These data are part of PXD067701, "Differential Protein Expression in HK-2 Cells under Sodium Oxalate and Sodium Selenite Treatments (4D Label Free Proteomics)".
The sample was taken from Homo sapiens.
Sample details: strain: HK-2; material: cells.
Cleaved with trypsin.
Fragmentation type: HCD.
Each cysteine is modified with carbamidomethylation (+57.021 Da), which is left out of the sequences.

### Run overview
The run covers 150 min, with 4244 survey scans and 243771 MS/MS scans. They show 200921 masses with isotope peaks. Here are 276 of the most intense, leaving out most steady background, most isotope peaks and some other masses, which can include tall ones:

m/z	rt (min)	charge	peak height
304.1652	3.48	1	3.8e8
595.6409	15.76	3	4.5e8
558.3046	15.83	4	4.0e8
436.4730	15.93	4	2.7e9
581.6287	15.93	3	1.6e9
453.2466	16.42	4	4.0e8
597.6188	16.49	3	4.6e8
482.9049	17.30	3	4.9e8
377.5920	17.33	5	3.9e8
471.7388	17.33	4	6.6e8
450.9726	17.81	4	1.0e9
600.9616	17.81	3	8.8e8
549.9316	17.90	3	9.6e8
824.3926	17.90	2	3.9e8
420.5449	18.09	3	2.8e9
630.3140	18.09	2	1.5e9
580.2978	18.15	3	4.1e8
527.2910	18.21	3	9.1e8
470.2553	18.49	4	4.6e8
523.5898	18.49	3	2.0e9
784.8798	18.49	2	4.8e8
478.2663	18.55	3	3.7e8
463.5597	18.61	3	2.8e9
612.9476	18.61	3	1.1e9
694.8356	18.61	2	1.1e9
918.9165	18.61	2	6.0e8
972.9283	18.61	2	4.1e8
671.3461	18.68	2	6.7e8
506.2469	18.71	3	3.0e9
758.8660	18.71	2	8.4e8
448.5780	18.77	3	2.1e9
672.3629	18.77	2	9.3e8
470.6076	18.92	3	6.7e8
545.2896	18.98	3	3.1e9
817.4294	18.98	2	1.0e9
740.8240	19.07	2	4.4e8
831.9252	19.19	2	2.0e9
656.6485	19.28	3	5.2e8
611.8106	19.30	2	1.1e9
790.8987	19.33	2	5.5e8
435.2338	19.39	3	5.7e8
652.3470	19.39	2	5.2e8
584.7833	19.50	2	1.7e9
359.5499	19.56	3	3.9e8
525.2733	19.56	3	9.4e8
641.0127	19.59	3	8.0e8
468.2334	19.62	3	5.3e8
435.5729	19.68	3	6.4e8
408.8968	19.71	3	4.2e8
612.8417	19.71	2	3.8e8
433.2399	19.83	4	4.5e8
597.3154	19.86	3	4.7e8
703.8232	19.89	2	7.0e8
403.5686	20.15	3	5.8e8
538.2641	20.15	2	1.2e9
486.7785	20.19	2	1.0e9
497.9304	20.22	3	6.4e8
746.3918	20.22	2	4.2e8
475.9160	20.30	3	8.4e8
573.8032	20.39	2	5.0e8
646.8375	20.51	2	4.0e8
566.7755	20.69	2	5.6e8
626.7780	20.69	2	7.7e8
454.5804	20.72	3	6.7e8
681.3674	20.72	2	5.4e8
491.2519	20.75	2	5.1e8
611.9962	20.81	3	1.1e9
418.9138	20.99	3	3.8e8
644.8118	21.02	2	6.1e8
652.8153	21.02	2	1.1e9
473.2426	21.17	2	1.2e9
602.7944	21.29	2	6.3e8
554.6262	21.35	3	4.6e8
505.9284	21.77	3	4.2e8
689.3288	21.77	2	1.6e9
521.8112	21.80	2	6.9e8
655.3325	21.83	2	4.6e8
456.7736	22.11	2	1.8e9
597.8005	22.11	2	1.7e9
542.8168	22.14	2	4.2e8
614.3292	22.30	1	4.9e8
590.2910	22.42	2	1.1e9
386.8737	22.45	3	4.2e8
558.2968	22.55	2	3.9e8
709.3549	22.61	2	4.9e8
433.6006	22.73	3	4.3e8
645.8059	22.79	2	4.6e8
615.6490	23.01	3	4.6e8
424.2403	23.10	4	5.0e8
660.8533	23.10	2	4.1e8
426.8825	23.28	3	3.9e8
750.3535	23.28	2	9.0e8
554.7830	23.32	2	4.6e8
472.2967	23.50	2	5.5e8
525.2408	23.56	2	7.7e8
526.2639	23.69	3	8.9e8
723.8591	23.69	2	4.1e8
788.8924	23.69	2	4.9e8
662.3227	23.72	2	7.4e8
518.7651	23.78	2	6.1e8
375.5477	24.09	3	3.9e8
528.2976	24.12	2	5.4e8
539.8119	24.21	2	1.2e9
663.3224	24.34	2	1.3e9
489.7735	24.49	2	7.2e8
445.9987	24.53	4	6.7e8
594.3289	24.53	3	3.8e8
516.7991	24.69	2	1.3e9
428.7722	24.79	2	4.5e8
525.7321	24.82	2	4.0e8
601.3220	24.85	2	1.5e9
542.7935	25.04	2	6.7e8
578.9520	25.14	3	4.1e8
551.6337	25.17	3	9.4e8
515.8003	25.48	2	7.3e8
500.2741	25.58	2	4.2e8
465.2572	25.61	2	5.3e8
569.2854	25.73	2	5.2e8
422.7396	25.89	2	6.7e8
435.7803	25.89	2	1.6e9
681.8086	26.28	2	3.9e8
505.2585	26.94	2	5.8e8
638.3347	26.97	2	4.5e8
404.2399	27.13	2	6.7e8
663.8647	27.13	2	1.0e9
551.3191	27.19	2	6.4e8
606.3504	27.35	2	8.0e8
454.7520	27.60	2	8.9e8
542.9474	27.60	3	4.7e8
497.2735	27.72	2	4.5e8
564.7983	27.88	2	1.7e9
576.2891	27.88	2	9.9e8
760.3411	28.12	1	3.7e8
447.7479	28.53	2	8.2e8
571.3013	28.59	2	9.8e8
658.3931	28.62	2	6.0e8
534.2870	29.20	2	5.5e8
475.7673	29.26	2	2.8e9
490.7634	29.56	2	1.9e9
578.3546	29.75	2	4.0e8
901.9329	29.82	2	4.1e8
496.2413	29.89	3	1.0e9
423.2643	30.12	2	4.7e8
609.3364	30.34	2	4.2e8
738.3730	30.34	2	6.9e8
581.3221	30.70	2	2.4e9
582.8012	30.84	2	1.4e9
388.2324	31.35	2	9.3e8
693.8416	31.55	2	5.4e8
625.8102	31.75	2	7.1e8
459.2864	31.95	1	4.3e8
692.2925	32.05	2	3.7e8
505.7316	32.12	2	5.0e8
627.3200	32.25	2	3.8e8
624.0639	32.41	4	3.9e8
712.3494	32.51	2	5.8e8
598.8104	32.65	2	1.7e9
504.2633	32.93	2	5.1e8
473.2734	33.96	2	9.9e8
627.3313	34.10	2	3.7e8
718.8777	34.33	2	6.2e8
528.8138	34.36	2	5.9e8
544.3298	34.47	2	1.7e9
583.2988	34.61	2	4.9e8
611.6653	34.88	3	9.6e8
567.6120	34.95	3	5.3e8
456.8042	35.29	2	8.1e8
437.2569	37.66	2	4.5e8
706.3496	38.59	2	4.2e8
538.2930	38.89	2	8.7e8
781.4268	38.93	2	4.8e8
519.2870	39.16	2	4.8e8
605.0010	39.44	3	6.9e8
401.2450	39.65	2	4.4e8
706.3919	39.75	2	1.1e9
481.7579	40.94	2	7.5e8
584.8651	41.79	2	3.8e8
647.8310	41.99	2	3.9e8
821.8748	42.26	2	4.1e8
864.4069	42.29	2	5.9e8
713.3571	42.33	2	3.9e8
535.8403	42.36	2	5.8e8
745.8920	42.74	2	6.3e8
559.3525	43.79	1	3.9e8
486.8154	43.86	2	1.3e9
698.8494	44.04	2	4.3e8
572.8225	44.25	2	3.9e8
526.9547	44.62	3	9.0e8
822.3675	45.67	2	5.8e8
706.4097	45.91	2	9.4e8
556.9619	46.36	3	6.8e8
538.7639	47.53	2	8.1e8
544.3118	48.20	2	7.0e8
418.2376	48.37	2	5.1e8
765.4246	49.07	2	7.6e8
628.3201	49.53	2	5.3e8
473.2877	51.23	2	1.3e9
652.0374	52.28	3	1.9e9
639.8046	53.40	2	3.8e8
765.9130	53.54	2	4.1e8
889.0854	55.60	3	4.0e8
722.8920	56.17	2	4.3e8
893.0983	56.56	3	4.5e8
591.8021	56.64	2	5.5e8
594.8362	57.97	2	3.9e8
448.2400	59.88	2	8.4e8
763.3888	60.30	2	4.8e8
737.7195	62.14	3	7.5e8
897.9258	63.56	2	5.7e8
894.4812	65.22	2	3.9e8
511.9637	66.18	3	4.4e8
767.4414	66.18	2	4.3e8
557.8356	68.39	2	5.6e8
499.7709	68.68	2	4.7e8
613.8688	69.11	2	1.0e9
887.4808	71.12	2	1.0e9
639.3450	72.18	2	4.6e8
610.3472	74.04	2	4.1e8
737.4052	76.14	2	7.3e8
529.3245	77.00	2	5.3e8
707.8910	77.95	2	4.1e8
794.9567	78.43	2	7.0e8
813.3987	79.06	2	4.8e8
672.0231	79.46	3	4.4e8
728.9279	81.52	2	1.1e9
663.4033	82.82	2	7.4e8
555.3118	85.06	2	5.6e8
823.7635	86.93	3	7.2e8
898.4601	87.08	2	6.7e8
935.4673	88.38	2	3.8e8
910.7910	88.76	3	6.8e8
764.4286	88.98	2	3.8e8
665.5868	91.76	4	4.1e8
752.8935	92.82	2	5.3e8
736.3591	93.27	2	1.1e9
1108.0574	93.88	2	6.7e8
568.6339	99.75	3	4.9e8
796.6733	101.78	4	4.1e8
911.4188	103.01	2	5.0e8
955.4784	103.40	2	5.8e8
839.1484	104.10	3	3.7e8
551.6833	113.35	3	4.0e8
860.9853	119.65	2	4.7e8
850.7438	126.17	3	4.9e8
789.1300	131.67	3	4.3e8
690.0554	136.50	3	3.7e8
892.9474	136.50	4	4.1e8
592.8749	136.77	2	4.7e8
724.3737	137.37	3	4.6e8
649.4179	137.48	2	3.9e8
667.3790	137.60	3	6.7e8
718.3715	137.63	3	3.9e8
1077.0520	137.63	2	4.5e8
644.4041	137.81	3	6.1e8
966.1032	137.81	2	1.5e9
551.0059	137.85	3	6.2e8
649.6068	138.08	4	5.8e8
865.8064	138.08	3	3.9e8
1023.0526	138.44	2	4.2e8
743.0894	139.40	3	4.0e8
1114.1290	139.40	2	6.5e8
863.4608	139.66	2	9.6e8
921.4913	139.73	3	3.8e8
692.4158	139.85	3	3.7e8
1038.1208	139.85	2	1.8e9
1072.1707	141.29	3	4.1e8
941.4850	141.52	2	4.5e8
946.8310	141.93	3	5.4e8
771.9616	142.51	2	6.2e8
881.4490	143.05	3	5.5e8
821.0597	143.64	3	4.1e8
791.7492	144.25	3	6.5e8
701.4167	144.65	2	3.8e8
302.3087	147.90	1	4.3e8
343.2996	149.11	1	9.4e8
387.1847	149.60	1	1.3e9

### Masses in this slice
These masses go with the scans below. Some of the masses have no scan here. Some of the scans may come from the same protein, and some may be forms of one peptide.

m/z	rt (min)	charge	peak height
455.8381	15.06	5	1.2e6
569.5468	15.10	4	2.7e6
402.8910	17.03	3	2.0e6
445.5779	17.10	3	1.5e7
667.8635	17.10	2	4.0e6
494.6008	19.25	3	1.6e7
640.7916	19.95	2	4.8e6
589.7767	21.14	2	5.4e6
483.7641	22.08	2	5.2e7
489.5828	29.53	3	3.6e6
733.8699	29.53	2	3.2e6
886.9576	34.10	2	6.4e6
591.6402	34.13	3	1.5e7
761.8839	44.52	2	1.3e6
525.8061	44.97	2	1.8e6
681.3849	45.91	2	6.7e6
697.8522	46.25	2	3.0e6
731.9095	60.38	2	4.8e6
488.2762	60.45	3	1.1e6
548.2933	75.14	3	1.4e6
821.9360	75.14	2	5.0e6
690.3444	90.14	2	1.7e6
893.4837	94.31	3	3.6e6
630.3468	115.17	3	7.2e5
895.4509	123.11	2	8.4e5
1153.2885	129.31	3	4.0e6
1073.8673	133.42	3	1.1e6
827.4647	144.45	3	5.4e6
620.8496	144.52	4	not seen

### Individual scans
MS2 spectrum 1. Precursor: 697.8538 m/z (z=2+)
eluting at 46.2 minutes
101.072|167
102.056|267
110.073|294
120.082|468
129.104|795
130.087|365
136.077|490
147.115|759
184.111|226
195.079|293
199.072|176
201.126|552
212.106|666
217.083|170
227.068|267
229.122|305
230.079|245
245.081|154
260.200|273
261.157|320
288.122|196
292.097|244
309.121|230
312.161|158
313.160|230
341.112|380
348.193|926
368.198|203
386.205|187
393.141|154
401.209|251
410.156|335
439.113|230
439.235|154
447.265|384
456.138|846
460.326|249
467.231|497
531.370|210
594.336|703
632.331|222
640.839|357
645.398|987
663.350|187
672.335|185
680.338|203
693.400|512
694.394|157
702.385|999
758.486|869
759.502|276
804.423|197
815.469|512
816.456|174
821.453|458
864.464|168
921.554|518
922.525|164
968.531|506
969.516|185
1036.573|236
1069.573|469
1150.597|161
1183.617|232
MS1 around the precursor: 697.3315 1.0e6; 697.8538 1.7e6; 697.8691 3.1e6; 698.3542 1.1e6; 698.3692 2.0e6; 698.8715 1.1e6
Possible sequences:
- EDNDYINASLIK | almost certain
Source protein: Tyrosine-protein phosphatase non-receptor type 1 (PTPN1, P18031)
Peak annotations: [(102.056, "a1"), (129.104, "y1-H2O"), (130.087, "y1-NH3"), (136.077, "imm Y"), (147.115, "y1"), (217.083, "a2"), (227.068, "b2-H2O"), (245.081, "b2"), (260.200, "y2"), (341.112, "b3-H2O"), (386.205, "internal INAS"), (456.138, "b4-H2O"), (460.326, "y4"), (645.398, "y6"), (758.486, "y7"), (921.554, "y8"), (1036.573, "y9")]

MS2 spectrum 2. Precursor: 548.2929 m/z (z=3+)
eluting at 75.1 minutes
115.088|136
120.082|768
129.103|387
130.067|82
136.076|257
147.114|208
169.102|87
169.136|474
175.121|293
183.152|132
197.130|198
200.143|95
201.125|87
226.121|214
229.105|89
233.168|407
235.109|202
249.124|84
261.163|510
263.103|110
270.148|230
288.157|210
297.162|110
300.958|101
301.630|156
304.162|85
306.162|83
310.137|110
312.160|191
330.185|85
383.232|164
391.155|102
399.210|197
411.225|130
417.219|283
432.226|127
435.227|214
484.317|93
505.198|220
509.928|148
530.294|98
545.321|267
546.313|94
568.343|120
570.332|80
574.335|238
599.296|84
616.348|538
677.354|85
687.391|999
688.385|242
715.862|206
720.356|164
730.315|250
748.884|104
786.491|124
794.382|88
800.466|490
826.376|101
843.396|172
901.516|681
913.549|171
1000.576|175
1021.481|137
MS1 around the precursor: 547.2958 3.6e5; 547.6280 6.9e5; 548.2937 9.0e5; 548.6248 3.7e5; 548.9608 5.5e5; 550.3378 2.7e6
Possible sequences:
- MMQNPQILAALQER | almost certain
Source protein: Nucleosome assembly protein 1-like 1 (NAP1L1, P55209)
Peak annotations: [(175.121, "y1"), (304.162, "y2"), (391.155, "b3"), (432.226, "y3"), (505.198, "b4"), (545.321, "y4"), (616.348, "y5"), (687.391, "y6"), (730.315, "b6"), (800.466, "y7"), (826.376, "b7-NH3"), (843.396, "b7"), (913.549, "y8")]

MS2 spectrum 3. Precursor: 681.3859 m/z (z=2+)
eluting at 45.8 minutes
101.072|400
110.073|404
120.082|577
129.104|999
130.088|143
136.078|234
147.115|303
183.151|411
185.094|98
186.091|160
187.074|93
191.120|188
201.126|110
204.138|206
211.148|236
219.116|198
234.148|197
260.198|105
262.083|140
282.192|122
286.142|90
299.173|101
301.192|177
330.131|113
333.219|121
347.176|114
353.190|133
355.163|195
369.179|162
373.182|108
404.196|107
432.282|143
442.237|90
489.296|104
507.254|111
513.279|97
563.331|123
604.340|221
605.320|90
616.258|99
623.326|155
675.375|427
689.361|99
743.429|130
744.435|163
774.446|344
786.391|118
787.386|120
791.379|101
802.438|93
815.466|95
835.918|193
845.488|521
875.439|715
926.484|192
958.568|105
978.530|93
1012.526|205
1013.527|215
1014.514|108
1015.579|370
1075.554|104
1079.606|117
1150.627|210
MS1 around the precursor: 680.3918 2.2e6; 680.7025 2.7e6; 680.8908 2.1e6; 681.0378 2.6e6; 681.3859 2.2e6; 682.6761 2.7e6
Possible sequences:
- FAQGLAVAGDVVSK | almost certain
Source protein: Glypican-4 (GPC4, O75487)
Peak annotations: [(101.072, "imm Q"), (120.082, "imm F"), (129.104, "y1-H2O"), (130.088, "y1-NH3"), (147.115, "y1"), (191.120, "a2"), (219.116, "b2"), (234.148, "y2"), (299.173, "internal QGL"), (333.219, "y3"), (347.176, "b3"), (404.196, "b4"), (432.282, "y4"), (604.340, "y6"), (675.375, "y7"), (774.446, "y8"), (845.488, "y9"), (958.568, "y10"), (1012.526, "b11-NH3"), (1013.527, "b11-NH3 13C")]

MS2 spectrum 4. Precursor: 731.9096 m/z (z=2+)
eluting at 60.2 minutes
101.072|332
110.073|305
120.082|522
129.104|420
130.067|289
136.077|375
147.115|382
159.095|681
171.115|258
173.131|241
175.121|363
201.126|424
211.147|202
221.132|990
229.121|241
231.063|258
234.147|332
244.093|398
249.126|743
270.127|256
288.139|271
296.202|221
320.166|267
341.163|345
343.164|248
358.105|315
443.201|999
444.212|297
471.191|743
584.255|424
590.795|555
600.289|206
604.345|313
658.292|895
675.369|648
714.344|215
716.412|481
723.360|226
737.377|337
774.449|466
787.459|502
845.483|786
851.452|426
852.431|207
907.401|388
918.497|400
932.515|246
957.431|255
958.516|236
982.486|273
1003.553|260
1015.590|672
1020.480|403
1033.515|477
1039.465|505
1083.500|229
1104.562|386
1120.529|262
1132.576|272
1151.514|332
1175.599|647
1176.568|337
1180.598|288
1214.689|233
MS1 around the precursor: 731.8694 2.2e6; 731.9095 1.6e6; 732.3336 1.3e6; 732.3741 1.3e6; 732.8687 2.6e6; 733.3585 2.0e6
Against scan 3, the neutral mass is about 101.05 Da heavier. The peaks in common include scan 3's y1, y2, y7, y8 and y9. Moved by the same mass: that scan's b2 to 320.166 (b3 here).
Possible sequences:
- TFAQGLAVAGDVVSK | almost certain
Source protein: Glypican-4 (GPC4, O75487)
Peak annotations: [(101.072, "imm Q"), (120.082, "imm F"), (129.104, "y1-H2O"), (147.115, "y1"), (221.132, "a2"), (234.147, "y2"), (244.093, "internal AGD"), (249.126, "b2"), (320.166, "b3"), (343.164, "internal VAGD"), (675.369, "y7"), (774.449, "y8"), (845.483, "y9"), (1015.590, "y11"), (1214.689, "y13")]

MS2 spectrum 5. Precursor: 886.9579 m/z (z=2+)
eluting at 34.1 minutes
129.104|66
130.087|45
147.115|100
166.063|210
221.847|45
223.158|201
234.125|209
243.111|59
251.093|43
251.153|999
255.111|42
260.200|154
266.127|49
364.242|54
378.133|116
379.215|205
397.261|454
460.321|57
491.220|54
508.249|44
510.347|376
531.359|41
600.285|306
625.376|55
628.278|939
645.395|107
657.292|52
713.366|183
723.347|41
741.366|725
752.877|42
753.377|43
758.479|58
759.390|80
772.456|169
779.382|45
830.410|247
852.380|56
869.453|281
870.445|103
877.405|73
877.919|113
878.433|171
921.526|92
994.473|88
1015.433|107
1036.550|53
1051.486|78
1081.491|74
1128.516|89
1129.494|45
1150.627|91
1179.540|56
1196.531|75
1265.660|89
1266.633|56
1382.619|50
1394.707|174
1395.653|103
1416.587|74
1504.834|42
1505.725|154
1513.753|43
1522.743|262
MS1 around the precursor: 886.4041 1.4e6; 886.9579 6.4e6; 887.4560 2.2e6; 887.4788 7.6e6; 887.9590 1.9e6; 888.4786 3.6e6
Against scan 1, the neutral mass is about 378.21 Da heavier. Shared peaks include scan 1's y1, y2, y4, y6, y7 and y9.
Possible sequences:
- LHQEDNDYINASLIK | almost certain
Source protein: Tyrosine-protein phosphatase non-receptor type 1 (PTPN1, P18031)
Peak annotations: [(129.104, "y1-H2O"), (130.087, "y1-NH3"), (147.115, "y1"), (223.158, "a2"), (251.153, "b2"), (260.200, "y2"), (379.215, "b3"), (460.321, "y4"), (491.220, "b4-NH3"), (508.249, "b4"), (531.359, "y5"), (645.395, "y6"), (657.292, "b11²⁺"), (752.877, "y13-H2O²⁺"), (753.377, "y13-NH3²⁺"), (758.479, "y7"), (830.410, "y14²⁺"), (878.433, "p-NH3²⁺"), (921.526, "y8"), (1015.433, "b8"), (1036.550, "y9"), (1128.516, "b9"), (1150.627, "y10"), (1265.660, "y11"), (1382.619, "b12-H2O"), (1394.707, "y12"), (1505.725, "y13-NH3"), (1522.743, "y13")]

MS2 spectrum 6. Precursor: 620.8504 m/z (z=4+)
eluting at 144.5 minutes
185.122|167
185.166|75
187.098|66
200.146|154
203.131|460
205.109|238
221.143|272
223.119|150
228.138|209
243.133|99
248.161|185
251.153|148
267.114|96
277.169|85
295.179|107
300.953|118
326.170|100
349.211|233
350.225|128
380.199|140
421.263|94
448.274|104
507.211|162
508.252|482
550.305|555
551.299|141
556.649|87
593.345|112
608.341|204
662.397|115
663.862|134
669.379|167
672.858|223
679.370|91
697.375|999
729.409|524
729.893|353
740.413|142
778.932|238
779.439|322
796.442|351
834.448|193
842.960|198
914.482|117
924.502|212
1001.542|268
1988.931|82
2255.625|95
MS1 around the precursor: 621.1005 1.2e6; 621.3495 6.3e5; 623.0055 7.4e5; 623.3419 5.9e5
Possible sequences:
- HLVAEFVQVLETLSHDTLVTTK | almost certain
Source protein: CCAAT/enhancer-binding protein zeta (CEBPZ, Q03701)
Peak annotations: [(228.138, "internal VQ"), (248.161, "y2"), (251.153, "b2"), (349.211, "y3"), (350.225, "b3"), (421.263, "b4"), (448.274, "y4"), (550.305, "b5"), (608.341, "y11²⁺"), (662.397, "y6"), (663.862, "y12-H2O²⁺"), (669.379, "a6"), (672.858, "y12²⁺"), (679.370, "b6-H2O"), (697.375, "b6"), (729.409, "y13²⁺"), (740.413, "b13²⁺"), (778.932, "y14²⁺"), (779.439, "y14²⁺ 13C"), (796.442, "b7"), (834.448, "y15-NH3²⁺"), (842.960, "y15²⁺"), (914.482, "y8"), (924.502, "b8"), (1001.542, "y9")]

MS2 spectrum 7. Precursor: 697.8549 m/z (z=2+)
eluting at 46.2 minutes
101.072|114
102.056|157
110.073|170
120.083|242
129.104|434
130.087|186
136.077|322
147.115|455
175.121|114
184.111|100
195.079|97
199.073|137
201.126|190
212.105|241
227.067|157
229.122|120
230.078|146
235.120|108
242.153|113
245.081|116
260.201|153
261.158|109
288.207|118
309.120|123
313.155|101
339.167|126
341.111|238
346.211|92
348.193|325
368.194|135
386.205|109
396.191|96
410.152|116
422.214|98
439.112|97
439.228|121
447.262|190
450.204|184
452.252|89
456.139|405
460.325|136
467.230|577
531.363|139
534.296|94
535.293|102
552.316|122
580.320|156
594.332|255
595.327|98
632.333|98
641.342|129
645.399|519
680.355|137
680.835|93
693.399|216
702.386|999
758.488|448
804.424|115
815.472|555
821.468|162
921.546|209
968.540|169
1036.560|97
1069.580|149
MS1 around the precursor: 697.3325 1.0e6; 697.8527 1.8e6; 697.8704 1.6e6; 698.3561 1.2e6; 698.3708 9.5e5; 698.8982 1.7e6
The same precursor as scan 1 and at about the same time. The peaks in common include scan 1's b2, y1, y2, y4, y6, y7, y8 and y9.
Possible sequences:
- EDNDYINASLIK | almost certain
Source protein: Tyrosine-protein phosphatase non-receptor type 1 (PTPN1, P18031)
Peak annotations: [(102.056, "a1"), (129.104, "y1-H2O"), (130.087, "y1-NH3"), (136.077, "imm Y"), (147.115, "y1"), (227.067, "b2-H2O"), (245.081, "b2"), (260.201, "y2"), (341.111, "b3-H2O"), (386.205, "internal INAS"), (456.139, "b4-H2O"), (460.325, "y4"), (531.363, "y5"), (645.399, "y6"), (758.488, "y7"), (921.546, "y8"), (1036.560, "y9")]

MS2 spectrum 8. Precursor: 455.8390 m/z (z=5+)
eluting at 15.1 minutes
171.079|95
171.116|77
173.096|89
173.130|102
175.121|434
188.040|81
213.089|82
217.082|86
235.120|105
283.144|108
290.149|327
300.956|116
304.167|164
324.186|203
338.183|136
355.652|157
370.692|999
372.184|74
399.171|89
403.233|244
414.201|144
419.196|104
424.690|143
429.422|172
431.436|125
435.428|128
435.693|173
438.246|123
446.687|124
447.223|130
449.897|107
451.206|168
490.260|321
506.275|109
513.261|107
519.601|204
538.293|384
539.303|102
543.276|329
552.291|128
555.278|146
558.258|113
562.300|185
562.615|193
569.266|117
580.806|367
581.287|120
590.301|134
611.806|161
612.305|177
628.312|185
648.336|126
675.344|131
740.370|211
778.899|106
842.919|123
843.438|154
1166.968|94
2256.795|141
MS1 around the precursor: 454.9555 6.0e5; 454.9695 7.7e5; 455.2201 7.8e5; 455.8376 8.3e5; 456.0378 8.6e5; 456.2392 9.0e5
Possible sequences:
- FRPHHPEERPTTAAGTSLDR | highly likely
Source protein: Glypican-4 (GPC4, O75487)
Peak annotations: [(175.121, "y1"), (290.149, "y2"), (338.183, "b5²⁺"), (372.184, "internal PHH"), (403.233, "y3"), (490.260, "y4"), (519.601, "b13³⁺"), (538.293, "b4"), (543.276, "b14³⁺"), (648.336, "y6"), (675.344, "b5"), (778.899, "b13²⁺"), (842.919, "b15²⁺")]

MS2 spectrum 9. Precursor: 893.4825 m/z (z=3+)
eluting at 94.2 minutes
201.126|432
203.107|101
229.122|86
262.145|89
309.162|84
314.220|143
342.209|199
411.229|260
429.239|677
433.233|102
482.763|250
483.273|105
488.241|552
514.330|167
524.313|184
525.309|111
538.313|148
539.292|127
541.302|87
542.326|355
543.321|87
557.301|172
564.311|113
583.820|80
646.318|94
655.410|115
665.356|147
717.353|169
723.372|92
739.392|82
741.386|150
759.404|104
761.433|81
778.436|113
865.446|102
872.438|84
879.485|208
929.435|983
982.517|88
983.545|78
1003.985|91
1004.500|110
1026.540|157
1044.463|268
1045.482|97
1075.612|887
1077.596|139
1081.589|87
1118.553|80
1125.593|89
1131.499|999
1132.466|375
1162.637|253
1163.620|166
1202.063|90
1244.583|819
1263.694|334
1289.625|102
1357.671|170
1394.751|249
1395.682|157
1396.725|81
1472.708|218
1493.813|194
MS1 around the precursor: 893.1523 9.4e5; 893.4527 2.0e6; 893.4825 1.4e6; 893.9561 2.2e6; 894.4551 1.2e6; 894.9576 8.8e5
Possible sequences: no peptide assigned

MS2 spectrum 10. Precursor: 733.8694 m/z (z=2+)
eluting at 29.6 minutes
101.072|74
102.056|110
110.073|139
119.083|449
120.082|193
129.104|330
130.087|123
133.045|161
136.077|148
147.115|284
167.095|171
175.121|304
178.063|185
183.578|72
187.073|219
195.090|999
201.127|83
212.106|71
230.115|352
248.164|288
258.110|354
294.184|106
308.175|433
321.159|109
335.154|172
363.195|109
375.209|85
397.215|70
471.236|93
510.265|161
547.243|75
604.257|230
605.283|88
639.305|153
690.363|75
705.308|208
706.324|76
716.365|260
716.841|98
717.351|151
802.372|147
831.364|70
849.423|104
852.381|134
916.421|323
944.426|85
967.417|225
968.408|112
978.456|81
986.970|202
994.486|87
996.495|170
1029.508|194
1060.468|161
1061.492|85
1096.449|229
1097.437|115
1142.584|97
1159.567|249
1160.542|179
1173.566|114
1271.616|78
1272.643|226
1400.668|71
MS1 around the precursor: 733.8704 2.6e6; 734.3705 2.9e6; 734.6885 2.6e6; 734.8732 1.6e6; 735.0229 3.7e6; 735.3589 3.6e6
Possible sequences:
- GHLYMQNSELFK | almost certain
Source protein: Glypican-4 (GPC4, O75487)
Peak annotations: [(101.072, "imm Q"), (102.056, "imm E"), (110.073, "imm H"), (120.082, "imm F"), (129.104, "y1-H2O"), (130.087, "y1-NH3"), (136.077, "imm Y"), (147.115, "y1"), (167.095, "a2"), (195.090, "b2"), (294.184, "y2"), (308.175, "b3"), (471.236, "b4"), (996.495, "y8"), (1060.468, "b9"), (1159.567, "y9"), (1272.643, "y10")]

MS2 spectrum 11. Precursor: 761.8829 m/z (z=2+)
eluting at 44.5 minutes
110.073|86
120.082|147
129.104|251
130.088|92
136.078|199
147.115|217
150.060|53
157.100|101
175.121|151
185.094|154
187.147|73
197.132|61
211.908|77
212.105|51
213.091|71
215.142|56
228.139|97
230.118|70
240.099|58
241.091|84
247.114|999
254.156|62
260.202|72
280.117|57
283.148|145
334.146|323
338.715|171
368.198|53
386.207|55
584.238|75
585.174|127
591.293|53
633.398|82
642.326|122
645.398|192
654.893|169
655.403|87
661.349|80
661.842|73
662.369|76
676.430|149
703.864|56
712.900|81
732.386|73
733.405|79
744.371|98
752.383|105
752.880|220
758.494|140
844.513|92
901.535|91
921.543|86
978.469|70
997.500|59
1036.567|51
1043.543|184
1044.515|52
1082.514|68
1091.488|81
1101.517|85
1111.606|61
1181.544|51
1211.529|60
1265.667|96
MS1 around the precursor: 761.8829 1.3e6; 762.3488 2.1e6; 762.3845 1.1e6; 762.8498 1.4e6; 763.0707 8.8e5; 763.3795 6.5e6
Against scan 7, this peptide measures about 128.06 Da heavier. Recurring here: that scan's y1, y2, y6, y7, y8 and y9.
Possible sequences:
- QEDNDYINASLIK | highly likely
Source protein: Tyrosine-protein phosphatase non-receptor type 1 (PTPN1, P18031)
Peak annotations: [(129.104, "y1-H2O"), (130.088, "y1-NH3"), (136.078, "imm Y"), (147.115, "y1"), (230.118, "a2"), (240.099, "b2-H2O"), (260.202, "y2"), (585.174, "b5-NH3"), (645.398, "y6"), (752.880, "p-H2O²⁺"), (758.494, "y7"), (921.543, "y8"), (1036.567, "y9"), (1265.667, "y11")]

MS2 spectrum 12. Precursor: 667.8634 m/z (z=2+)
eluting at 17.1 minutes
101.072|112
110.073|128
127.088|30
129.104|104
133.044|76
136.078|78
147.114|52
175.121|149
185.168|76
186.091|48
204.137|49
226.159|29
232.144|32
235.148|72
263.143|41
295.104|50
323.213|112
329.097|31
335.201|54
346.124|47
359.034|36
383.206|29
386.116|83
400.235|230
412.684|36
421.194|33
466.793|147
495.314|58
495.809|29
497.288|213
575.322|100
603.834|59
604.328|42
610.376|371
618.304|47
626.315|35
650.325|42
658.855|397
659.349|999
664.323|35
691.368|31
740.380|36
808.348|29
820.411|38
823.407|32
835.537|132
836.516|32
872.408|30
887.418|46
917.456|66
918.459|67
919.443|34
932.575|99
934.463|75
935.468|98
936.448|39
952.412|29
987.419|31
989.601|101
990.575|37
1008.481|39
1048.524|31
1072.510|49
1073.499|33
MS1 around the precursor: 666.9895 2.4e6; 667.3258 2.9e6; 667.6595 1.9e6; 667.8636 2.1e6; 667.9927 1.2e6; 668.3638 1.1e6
Possible sequences:
- QGCGPPKPLPAGR | almost certain
Source protein: Glypican-4 (GPC4, O75487)
Peak annotations: [(101.072, "a1"), (133.044, "imm C(cam)"), (175.121, "y1"), (186.091, "b2"), (226.159, "internal PK"), (232.144, "y2"), (323.213, "internal PPK"), (329.097, "b3-NH3"), (346.124, "b3"), (383.206, "y4-NH3"), (386.116, "b4-NH3"), (400.235, "y4"), (466.793, "y9²⁺"), (575.322, "y11²⁺"), (603.834, "y12²⁺"), (610.376, "y6"), (658.855, "p-H2O²⁺"), (659.349, "p-NH3²⁺"), (918.459, "b9-NH3"), (932.575, "y9"), (989.601, "y10")]

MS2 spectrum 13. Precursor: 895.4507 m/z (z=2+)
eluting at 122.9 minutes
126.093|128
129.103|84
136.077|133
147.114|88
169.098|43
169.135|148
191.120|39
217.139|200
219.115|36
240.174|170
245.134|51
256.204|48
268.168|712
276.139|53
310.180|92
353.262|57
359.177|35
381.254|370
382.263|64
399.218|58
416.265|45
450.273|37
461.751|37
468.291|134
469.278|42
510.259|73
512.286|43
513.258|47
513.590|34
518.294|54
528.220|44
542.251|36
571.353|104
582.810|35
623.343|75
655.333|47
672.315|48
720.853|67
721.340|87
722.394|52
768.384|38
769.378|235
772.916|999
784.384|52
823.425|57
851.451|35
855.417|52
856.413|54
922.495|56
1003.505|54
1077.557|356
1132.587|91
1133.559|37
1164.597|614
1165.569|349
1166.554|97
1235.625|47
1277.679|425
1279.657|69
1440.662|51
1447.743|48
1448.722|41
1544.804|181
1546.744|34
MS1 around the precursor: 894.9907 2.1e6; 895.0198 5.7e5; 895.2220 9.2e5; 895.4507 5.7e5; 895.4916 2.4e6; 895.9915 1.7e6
Possible sequences:
- EGPFNIESVMDPIDVK | less likely
- IHM[+15.9949]RTHCGRGLGGGHK | less likely
Another sequence also explains some of the peaks.
Source protein: Glypican-4 (GPC4, O75487) (or a close relative), if the peptide is right
Peak annotations for the first candidate: [(129.103, "y1-H2O"), (147.114, "y1"), (571.353, "y5"), (1003.505, "y9")]

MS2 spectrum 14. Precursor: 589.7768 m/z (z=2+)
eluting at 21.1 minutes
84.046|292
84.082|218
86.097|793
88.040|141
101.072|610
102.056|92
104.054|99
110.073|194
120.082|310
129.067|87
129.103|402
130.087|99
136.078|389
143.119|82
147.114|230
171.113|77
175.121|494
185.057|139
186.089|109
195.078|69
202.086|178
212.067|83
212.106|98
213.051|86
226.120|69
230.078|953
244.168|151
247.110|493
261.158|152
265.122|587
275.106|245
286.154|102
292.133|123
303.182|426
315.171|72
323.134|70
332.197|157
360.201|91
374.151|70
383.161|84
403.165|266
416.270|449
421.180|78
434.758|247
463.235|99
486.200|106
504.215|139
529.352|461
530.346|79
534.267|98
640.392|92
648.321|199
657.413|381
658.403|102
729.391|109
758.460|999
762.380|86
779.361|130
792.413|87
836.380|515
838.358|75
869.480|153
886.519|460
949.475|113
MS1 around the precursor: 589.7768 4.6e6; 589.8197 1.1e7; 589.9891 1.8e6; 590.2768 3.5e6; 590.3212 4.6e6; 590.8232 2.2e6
Possible sequences:
- DNIGMNAMANK | almost certain
Source protein: CCAAT/enhancer-binding protein zeta (CEBPZ, Q03701)
Peak annotations: [(84.082, "imm K-NH3"), (86.097, "imm L/I"), (88.040, "a1"), (104.054, "imm M"), (129.103, "y1-H2O"), (130.087, "y1-NH3"), (147.114, "y1"), (202.086, "a2"), (212.067, "b2-H2O"), (213.051, "b2-NH3"), (230.078, "b2"), (261.158, "y2"), (315.171, "a3"), (332.197, "y3"), (374.151, "internal GMNA"), (383.161, "b4-NH3"), (463.235, "y4"), (534.267, "y5"), (648.321, "y6"), (779.361, "y7"), (836.380, "y8"), (949.475, "y9")]

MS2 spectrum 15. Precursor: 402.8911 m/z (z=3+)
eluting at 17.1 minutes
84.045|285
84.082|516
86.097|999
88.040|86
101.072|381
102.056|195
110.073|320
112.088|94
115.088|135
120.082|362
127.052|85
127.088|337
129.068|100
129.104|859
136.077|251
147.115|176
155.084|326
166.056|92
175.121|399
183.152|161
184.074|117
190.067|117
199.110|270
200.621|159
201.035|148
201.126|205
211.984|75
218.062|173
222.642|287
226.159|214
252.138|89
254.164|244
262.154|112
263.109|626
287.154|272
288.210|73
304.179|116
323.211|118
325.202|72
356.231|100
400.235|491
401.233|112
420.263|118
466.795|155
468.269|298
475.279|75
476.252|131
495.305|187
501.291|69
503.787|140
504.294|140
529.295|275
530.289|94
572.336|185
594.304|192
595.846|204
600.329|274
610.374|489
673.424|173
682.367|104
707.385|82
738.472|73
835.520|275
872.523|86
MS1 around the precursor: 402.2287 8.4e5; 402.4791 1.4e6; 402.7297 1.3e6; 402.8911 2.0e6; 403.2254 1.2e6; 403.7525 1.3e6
Against scan 12, the neutral mass is about 128.06 Da lighter. The peaks in common include scan 12's y1, y4, y6 and y9²⁺. Shifted by that mass: scan 12's b3 to 218.062 (b2 here).
Possible sequences:
- GCGPPKPLPAGR | almost certain
Source protein: Glypican-4 (GPC4, O75487)
Peak annotations: [(84.082, "imm K-NH3"), (86.097, "imm L/I"), (112.088, "imm R-NH3"), (175.121, "y1"), (190.067, "a2"), (200.621, "y4²⁺"), (218.062, "b2"), (252.138, "internal GPP"), (323.211, "internal PPK"), (400.235, "y4"), (420.263, "internal PPKP"), (466.795, "y9²⁺"), (495.305, "y10²⁺"), (610.374, "y6"), (738.472, "y7"), (835.520, "y8")]

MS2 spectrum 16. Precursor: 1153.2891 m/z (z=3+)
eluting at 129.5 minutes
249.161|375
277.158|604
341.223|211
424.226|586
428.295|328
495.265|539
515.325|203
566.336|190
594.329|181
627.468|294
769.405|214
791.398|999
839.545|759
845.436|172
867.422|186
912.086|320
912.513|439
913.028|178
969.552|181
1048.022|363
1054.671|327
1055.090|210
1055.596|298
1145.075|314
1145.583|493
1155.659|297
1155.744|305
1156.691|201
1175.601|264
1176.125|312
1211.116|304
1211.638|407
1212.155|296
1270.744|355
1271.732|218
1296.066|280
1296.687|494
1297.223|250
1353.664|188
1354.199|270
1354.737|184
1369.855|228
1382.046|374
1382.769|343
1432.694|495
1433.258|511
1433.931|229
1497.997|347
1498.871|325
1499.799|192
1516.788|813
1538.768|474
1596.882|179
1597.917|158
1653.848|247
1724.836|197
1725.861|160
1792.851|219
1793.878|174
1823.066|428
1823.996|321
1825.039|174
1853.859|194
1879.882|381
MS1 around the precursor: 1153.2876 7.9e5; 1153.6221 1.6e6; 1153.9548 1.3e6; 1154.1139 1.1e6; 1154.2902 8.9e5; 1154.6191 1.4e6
Possible sequences:
- YLFAVTGNGLANQGNNPEVQ[+0.9840]VDTSKPDILILR | more likely than not
Source protein: Glypican-4 (GPC4, O75487), if the peptide is right
Peak annotations: [(249.161, "a2"), (277.158, "b2"), (424.226, "b3"), (495.265, "b4"), (566.336, "a5"), (594.329, "b5"), (627.468, "y5"), (839.545, "y7"), (912.513, "y16²⁺"), (969.552, "y17²⁺"), (1054.671, "y9"), (1055.090, "y19²⁺"), (1055.596, "y19²⁺ 13C"), (1176.125, "y21²⁺"), (1211.638, "y22²⁺"), (1270.744, "y11"), (1296.687, "y24²⁺"), (1498.871, "y13"), (1597.917, "y14"), (1823.996, "y16")]

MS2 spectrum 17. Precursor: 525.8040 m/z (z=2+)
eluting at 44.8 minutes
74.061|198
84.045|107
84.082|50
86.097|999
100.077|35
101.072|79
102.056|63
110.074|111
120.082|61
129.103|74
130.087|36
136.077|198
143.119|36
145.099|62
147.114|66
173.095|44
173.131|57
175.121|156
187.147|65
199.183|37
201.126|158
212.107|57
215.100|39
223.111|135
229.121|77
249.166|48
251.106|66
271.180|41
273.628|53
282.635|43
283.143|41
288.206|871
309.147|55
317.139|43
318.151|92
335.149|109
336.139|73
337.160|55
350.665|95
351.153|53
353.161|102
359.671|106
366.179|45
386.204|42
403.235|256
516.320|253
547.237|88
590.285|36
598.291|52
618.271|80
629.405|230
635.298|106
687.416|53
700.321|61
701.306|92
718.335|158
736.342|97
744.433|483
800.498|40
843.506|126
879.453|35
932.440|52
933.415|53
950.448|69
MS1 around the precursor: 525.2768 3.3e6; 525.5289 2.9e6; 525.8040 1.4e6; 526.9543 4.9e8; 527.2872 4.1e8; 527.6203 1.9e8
Possible sequences: none found

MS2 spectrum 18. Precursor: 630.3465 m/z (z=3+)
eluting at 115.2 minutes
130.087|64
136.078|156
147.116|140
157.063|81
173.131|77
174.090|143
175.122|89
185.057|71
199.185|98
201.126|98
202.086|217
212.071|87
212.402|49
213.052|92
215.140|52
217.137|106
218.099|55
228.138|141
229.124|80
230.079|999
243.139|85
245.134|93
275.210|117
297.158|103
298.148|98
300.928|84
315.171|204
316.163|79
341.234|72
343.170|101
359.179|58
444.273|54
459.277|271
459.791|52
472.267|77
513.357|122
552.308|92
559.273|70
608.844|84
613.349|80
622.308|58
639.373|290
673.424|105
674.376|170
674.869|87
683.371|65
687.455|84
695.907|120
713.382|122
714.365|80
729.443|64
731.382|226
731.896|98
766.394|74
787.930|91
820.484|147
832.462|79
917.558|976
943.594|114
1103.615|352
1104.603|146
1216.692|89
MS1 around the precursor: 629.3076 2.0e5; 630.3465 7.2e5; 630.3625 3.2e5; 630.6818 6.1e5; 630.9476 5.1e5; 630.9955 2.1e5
Possible sequences:
- NSLLNMICQQVEAIKK | highly likely
Source protein: RANBP2-like and GRIP domain-containing protein 8 (RGPD8, O14715) (or a close relative)
Peak annotations: [(130.087, "y1-NH3"), (147.116, "y1"), (174.090, "a2"), (185.057, "b2-NH3"), (202.086, "b2"), (275.210, "y2"), (297.158, "b3-H2O"), (298.148, "b3-NH3"), (315.171, "b3"), (552.308, "y9²⁺"), (608.844, "y10²⁺"), (674.376, "y11²⁺"), (687.455, "y6"), (731.382, "y12²⁺"), (787.930, "y13²⁺"), (1103.615, "y9"), (1216.692, "y10")]

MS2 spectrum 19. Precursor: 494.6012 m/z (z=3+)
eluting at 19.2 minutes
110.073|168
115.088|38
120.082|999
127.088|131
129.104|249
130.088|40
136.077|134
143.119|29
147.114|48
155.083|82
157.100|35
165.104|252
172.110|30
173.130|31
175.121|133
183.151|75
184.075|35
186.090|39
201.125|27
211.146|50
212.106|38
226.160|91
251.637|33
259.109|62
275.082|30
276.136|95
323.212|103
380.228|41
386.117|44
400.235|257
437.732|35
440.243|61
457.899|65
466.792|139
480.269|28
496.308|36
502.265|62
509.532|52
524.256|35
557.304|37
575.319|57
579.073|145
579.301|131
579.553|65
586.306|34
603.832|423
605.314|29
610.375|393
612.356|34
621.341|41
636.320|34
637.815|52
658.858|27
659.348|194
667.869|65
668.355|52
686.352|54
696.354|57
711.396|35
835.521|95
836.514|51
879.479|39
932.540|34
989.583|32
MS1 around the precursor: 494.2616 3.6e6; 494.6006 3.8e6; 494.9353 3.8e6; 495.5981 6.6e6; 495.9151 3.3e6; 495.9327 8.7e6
Relative to scan 12, this peptide measures about 147.07 Da heavier. The peaks in common include scan 12's y1, y4, y6, y9²⁺, y11²⁺ and y12²⁺.
Possible sequences:
- FQGCGPPKPLPAGR | almost certain
Source protein: Glypican-4 (GPC4, O75487)
Peak annotations: [(120.082, "imm F"), (127.088, "internal GP-CO"), (155.083, "internal GP"), (175.121, "y1"), (183.151, "internal PL-CO"), (186.090, "internal QG"), (211.146, "internal PL"), (259.109, "b2-NH3"), (275.082, "internal GCG"), (276.136, "b2"), (323.212, "internal PPK"), (400.235, "y4"), (466.792, "y9²⁺"), (575.319, "y11²⁺"), (603.832, "y12²⁺"), (610.375, "y6"), (659.348, "y13-NH3²⁺"), (667.869, "y13²⁺"), (835.521, "y8")]

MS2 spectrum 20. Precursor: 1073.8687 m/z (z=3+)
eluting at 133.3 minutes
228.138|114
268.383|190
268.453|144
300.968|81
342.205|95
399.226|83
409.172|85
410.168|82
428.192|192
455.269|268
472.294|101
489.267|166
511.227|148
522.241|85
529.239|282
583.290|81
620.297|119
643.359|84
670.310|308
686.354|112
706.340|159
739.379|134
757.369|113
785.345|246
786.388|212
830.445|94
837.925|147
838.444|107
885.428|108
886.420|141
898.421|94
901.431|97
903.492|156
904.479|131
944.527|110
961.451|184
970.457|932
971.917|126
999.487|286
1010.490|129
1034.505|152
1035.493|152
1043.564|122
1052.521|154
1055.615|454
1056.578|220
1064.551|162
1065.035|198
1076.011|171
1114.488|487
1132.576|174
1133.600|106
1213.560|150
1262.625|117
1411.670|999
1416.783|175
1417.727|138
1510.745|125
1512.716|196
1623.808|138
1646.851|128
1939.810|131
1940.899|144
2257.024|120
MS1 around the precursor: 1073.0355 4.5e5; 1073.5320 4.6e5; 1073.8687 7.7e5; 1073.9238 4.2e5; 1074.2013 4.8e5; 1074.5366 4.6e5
Possible sequences:
- QVLTSSFASMP[+15.9949]LPGSGETPTVDTIDSYMNR selected as M+2 | more likely than not
- QVLTSSFASM[+15.9949]PLPGSGETPTVDTIDSYMNR selected as M+2 | less likely
Too few site-determining ions to place the modification firmly.
Source protein: High mobility group protein 20A (HMG20A, Q9NP66)
Peak annotations for the first candidate: [(228.138, "b2"), (670.310, "y5"), (706.340, "y12²⁺"), (785.345, "y6"), (898.421, "y7"), (961.451, "y18-H2O²⁺"), (970.457, "y18²⁺"), (999.487, "y8"), (1034.505, "b10-H2O"), (1035.493, "b10-NH3"), (1052.521, "b10"), (1114.488, "y9"), (1213.560, "y10"), (1411.670, "y12"), (1512.716, "y13")]

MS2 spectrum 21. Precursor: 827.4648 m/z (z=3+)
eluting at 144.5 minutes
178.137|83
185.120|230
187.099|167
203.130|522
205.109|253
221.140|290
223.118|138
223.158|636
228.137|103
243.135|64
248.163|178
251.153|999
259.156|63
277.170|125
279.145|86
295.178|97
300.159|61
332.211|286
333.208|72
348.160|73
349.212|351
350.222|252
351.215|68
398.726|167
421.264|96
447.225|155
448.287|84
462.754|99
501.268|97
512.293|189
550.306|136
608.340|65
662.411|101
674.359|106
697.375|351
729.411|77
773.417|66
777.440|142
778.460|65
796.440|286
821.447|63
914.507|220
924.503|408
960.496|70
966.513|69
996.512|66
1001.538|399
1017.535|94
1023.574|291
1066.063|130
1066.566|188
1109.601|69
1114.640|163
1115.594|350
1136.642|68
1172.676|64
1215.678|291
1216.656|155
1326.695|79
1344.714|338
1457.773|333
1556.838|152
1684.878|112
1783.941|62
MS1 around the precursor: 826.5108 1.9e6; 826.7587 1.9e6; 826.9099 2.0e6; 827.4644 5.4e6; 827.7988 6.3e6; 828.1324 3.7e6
The same neutral mass as scan 6, at another charge and at about the same time. Shared peaks include scan 6's b7, b8, y2, y3, y6, y9, y11²⁺ and y13²⁺.
Possible sequences:
- HLVAEFVQVLETLSHDTLVTTK | almost certain
Source protein: CCAAT/enhancer-binding protein zeta (CEBPZ, Q03701)
Peak annotations: [(223.158, "a2"), (228.137, "internal VQ"), (243.135, "internal LE"), (248.163, "y2"), (251.153, "b2"), (300.159, "internal VAE"), (332.211, "b3-H2O"), (348.160, "internal AEF"), (349.212, "y3"), (350.222, "b3"), (398.726, "b7²⁺"), (421.264, "b4"), (447.225, "internal VAEF"), (448.287, "y4"), (462.754, "b8²⁺"), (501.268, "y9²⁺"), (512.293, "b9²⁺"), (550.306, "b5"), (608.340, "y11²⁺"), (662.411, "y6"), (697.375, "b6"), (729.411, "y13²⁺"), (777.440, "y7"), (796.440, "b7"), (821.447, "p-H2O³⁺"), (914.507, "y8"), (924.503, "b8"), (960.496, "b17²⁺"), (1001.538, "y9"), (1023.574, "b9"), (1066.063, "y19²⁺"), (1066.566, "b19²⁺"), (1114.640, "y10"), (1115.594, "y20²⁺"), (1136.642, "b10"), (1215.678, "y11"), (1326.695, "y12-H2O"), (1344.714, "y12"), (1457.773, "y13"), (1556.838, "y14")]

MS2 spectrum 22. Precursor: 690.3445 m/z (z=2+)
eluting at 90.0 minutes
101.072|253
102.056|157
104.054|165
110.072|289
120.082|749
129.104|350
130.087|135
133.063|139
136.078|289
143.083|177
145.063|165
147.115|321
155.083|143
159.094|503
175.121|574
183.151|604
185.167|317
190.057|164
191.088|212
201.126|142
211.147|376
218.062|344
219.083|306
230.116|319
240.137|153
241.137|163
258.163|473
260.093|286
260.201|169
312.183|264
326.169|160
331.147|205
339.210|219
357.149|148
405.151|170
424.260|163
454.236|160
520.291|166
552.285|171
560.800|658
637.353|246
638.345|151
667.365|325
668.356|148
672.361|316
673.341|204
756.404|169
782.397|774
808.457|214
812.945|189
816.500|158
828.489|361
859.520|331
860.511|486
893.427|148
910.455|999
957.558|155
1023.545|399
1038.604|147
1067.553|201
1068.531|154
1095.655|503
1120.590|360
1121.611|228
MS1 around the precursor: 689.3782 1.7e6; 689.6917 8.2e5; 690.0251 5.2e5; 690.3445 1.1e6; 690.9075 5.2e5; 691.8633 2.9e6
Possible sequences:
- SGDPLQDFTLMR | almost certain
Source protein: CCAAT/enhancer-binding protein zeta (CEBPZ, Q03701)
Peak annotations: [(101.072, "imm Q"), (104.054, "imm M"), (120.082, "imm F"), (145.063, "b2"), (175.121, "y1"), (260.093, "b3"), (357.149, "b4"), (454.236, "internal DPLQ"), (520.291, "y4"), (552.285, "y9-NH3²⁺"), (560.800, "y9²⁺"), (667.365, "y5"), (782.397, "y6"), (893.427, "y7-NH3"), (910.455, "y7"), (1023.545, "y8"), (1120.590, "y9")]

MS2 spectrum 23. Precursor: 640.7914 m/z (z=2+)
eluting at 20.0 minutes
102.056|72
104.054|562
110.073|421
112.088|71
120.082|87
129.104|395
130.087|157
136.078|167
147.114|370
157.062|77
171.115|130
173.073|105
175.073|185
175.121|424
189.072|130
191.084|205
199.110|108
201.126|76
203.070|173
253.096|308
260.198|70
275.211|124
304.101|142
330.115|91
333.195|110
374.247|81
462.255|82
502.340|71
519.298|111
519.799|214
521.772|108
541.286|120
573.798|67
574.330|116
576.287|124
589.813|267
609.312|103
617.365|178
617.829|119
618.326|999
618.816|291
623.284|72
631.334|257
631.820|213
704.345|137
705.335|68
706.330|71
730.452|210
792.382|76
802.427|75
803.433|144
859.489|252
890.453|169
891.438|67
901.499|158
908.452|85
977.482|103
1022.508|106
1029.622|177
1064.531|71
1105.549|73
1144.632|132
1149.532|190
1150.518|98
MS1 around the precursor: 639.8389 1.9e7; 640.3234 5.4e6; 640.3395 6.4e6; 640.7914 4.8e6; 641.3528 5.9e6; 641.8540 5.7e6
Possible sequences:
- MGDSSVQDQWK | almost certain
Source protein: Tyrosine-protein phosphatase non-receptor type 1 (PTPN1, P18031)
Peak annotations: [(104.054, "imm M"), (129.104, "y1-H2O"), (130.087, "y1-NH3"), (147.114, "y1"), (189.072, "b2"), (304.101, "b3"), (333.195, "y2"), (576.287, "y4"), (704.345, "y5"), (890.453, "y7"), (977.482, "y8"), (1149.532, "y10")]

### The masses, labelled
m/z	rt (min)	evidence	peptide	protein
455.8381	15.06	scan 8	FRPHHPEERPTTAAGTSLDR	GPC4
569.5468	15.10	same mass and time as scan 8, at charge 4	FRPHHPEERPTTAAGTSLDR	GPC4
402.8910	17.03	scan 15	GCGPPKPLPAGR	GPC4
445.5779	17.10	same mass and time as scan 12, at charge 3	QGCGPPKPLPAGR	GPC4
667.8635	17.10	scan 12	QGCGPPKPLPAGR	GPC4
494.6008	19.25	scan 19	FQGCGPPKPLPAGR	GPC4
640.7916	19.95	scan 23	MGDSSVQDQWK	PTPN1
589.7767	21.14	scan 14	DNIGMNAMANK	CEBPZ
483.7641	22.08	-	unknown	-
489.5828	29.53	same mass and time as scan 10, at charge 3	GHLYMQNSELFK	GPC4
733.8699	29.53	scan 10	GHLYMQNSELFK	GPC4
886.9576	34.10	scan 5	LHQEDNDYINASLIK	PTPN1
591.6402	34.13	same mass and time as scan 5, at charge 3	LHQEDNDYINASLIK	PTPN1
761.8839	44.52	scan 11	QEDNDYINASLIK	PTPN1
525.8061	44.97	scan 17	unknown	-
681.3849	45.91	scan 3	FAQGLAVAGDVVSK	GPC4
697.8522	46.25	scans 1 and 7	EDNDYINASLIK	PTPN1
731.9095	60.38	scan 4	TFAQGLAVAGDVVSK	GPC4
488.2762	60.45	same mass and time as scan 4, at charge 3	TFAQGLAVAGDVVSK	GPC4
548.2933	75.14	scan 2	MMQNPQILAALQER	NAP1L1
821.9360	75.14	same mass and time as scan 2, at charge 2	MMQNPQILAALQER	NAP1L1
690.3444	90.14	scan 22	SGDPLQDFTLMR	CEBPZ
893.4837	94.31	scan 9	unknown	-
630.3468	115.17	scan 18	NSLLNMICQQVEAIKK	RGPD8 (or a close relative)
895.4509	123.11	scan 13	EGPFNIESVMDPIDVK (only a guess)	GPC4 (or a close relative), if the peptide is right
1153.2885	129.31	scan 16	YLFAVTGNGLANQGNNPEVQ[+0.9840]VDTSKPDILILR (uncertain)	GPC4, if the peptide is right
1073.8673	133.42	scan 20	QVLTSSFASMP[+15.9949]LPGSGETPTVDTIDSYMNR selected as M+2 (site uncertain)	HMG20A
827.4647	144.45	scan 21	HLVAEFVQVLETLSHDTLVTTK	CEBPZ
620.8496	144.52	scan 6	HLVAEFVQVLETLSHDTLVTTK	CEBPZ

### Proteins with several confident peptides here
- Scans 1, 5, 7, 11 and 23: 4 peptides of Tyrosine-protein phosphatase non-receptor type 1 (PTPN1, P18031). These scans cover residues 59-73 and 282-292 of its 435 residues.
- Scans 3, 4, 8, 10, 12, 15 and 19: 7 peptides of Glypican-4 (GPC4, O75487). These scans cover residues 129-140, 220-234, 338-351 and 365-384 of its 556 residues. Scans 13 and 16 may belong here too.
- Scans 6, 14, 21 and 22: 3 peptides of CCAAT/enhancer-binding protein zeta (CEBPZ, Q03701). These scans cover residues 341-362, 743-754 and 995-1005 of its 1054 residues.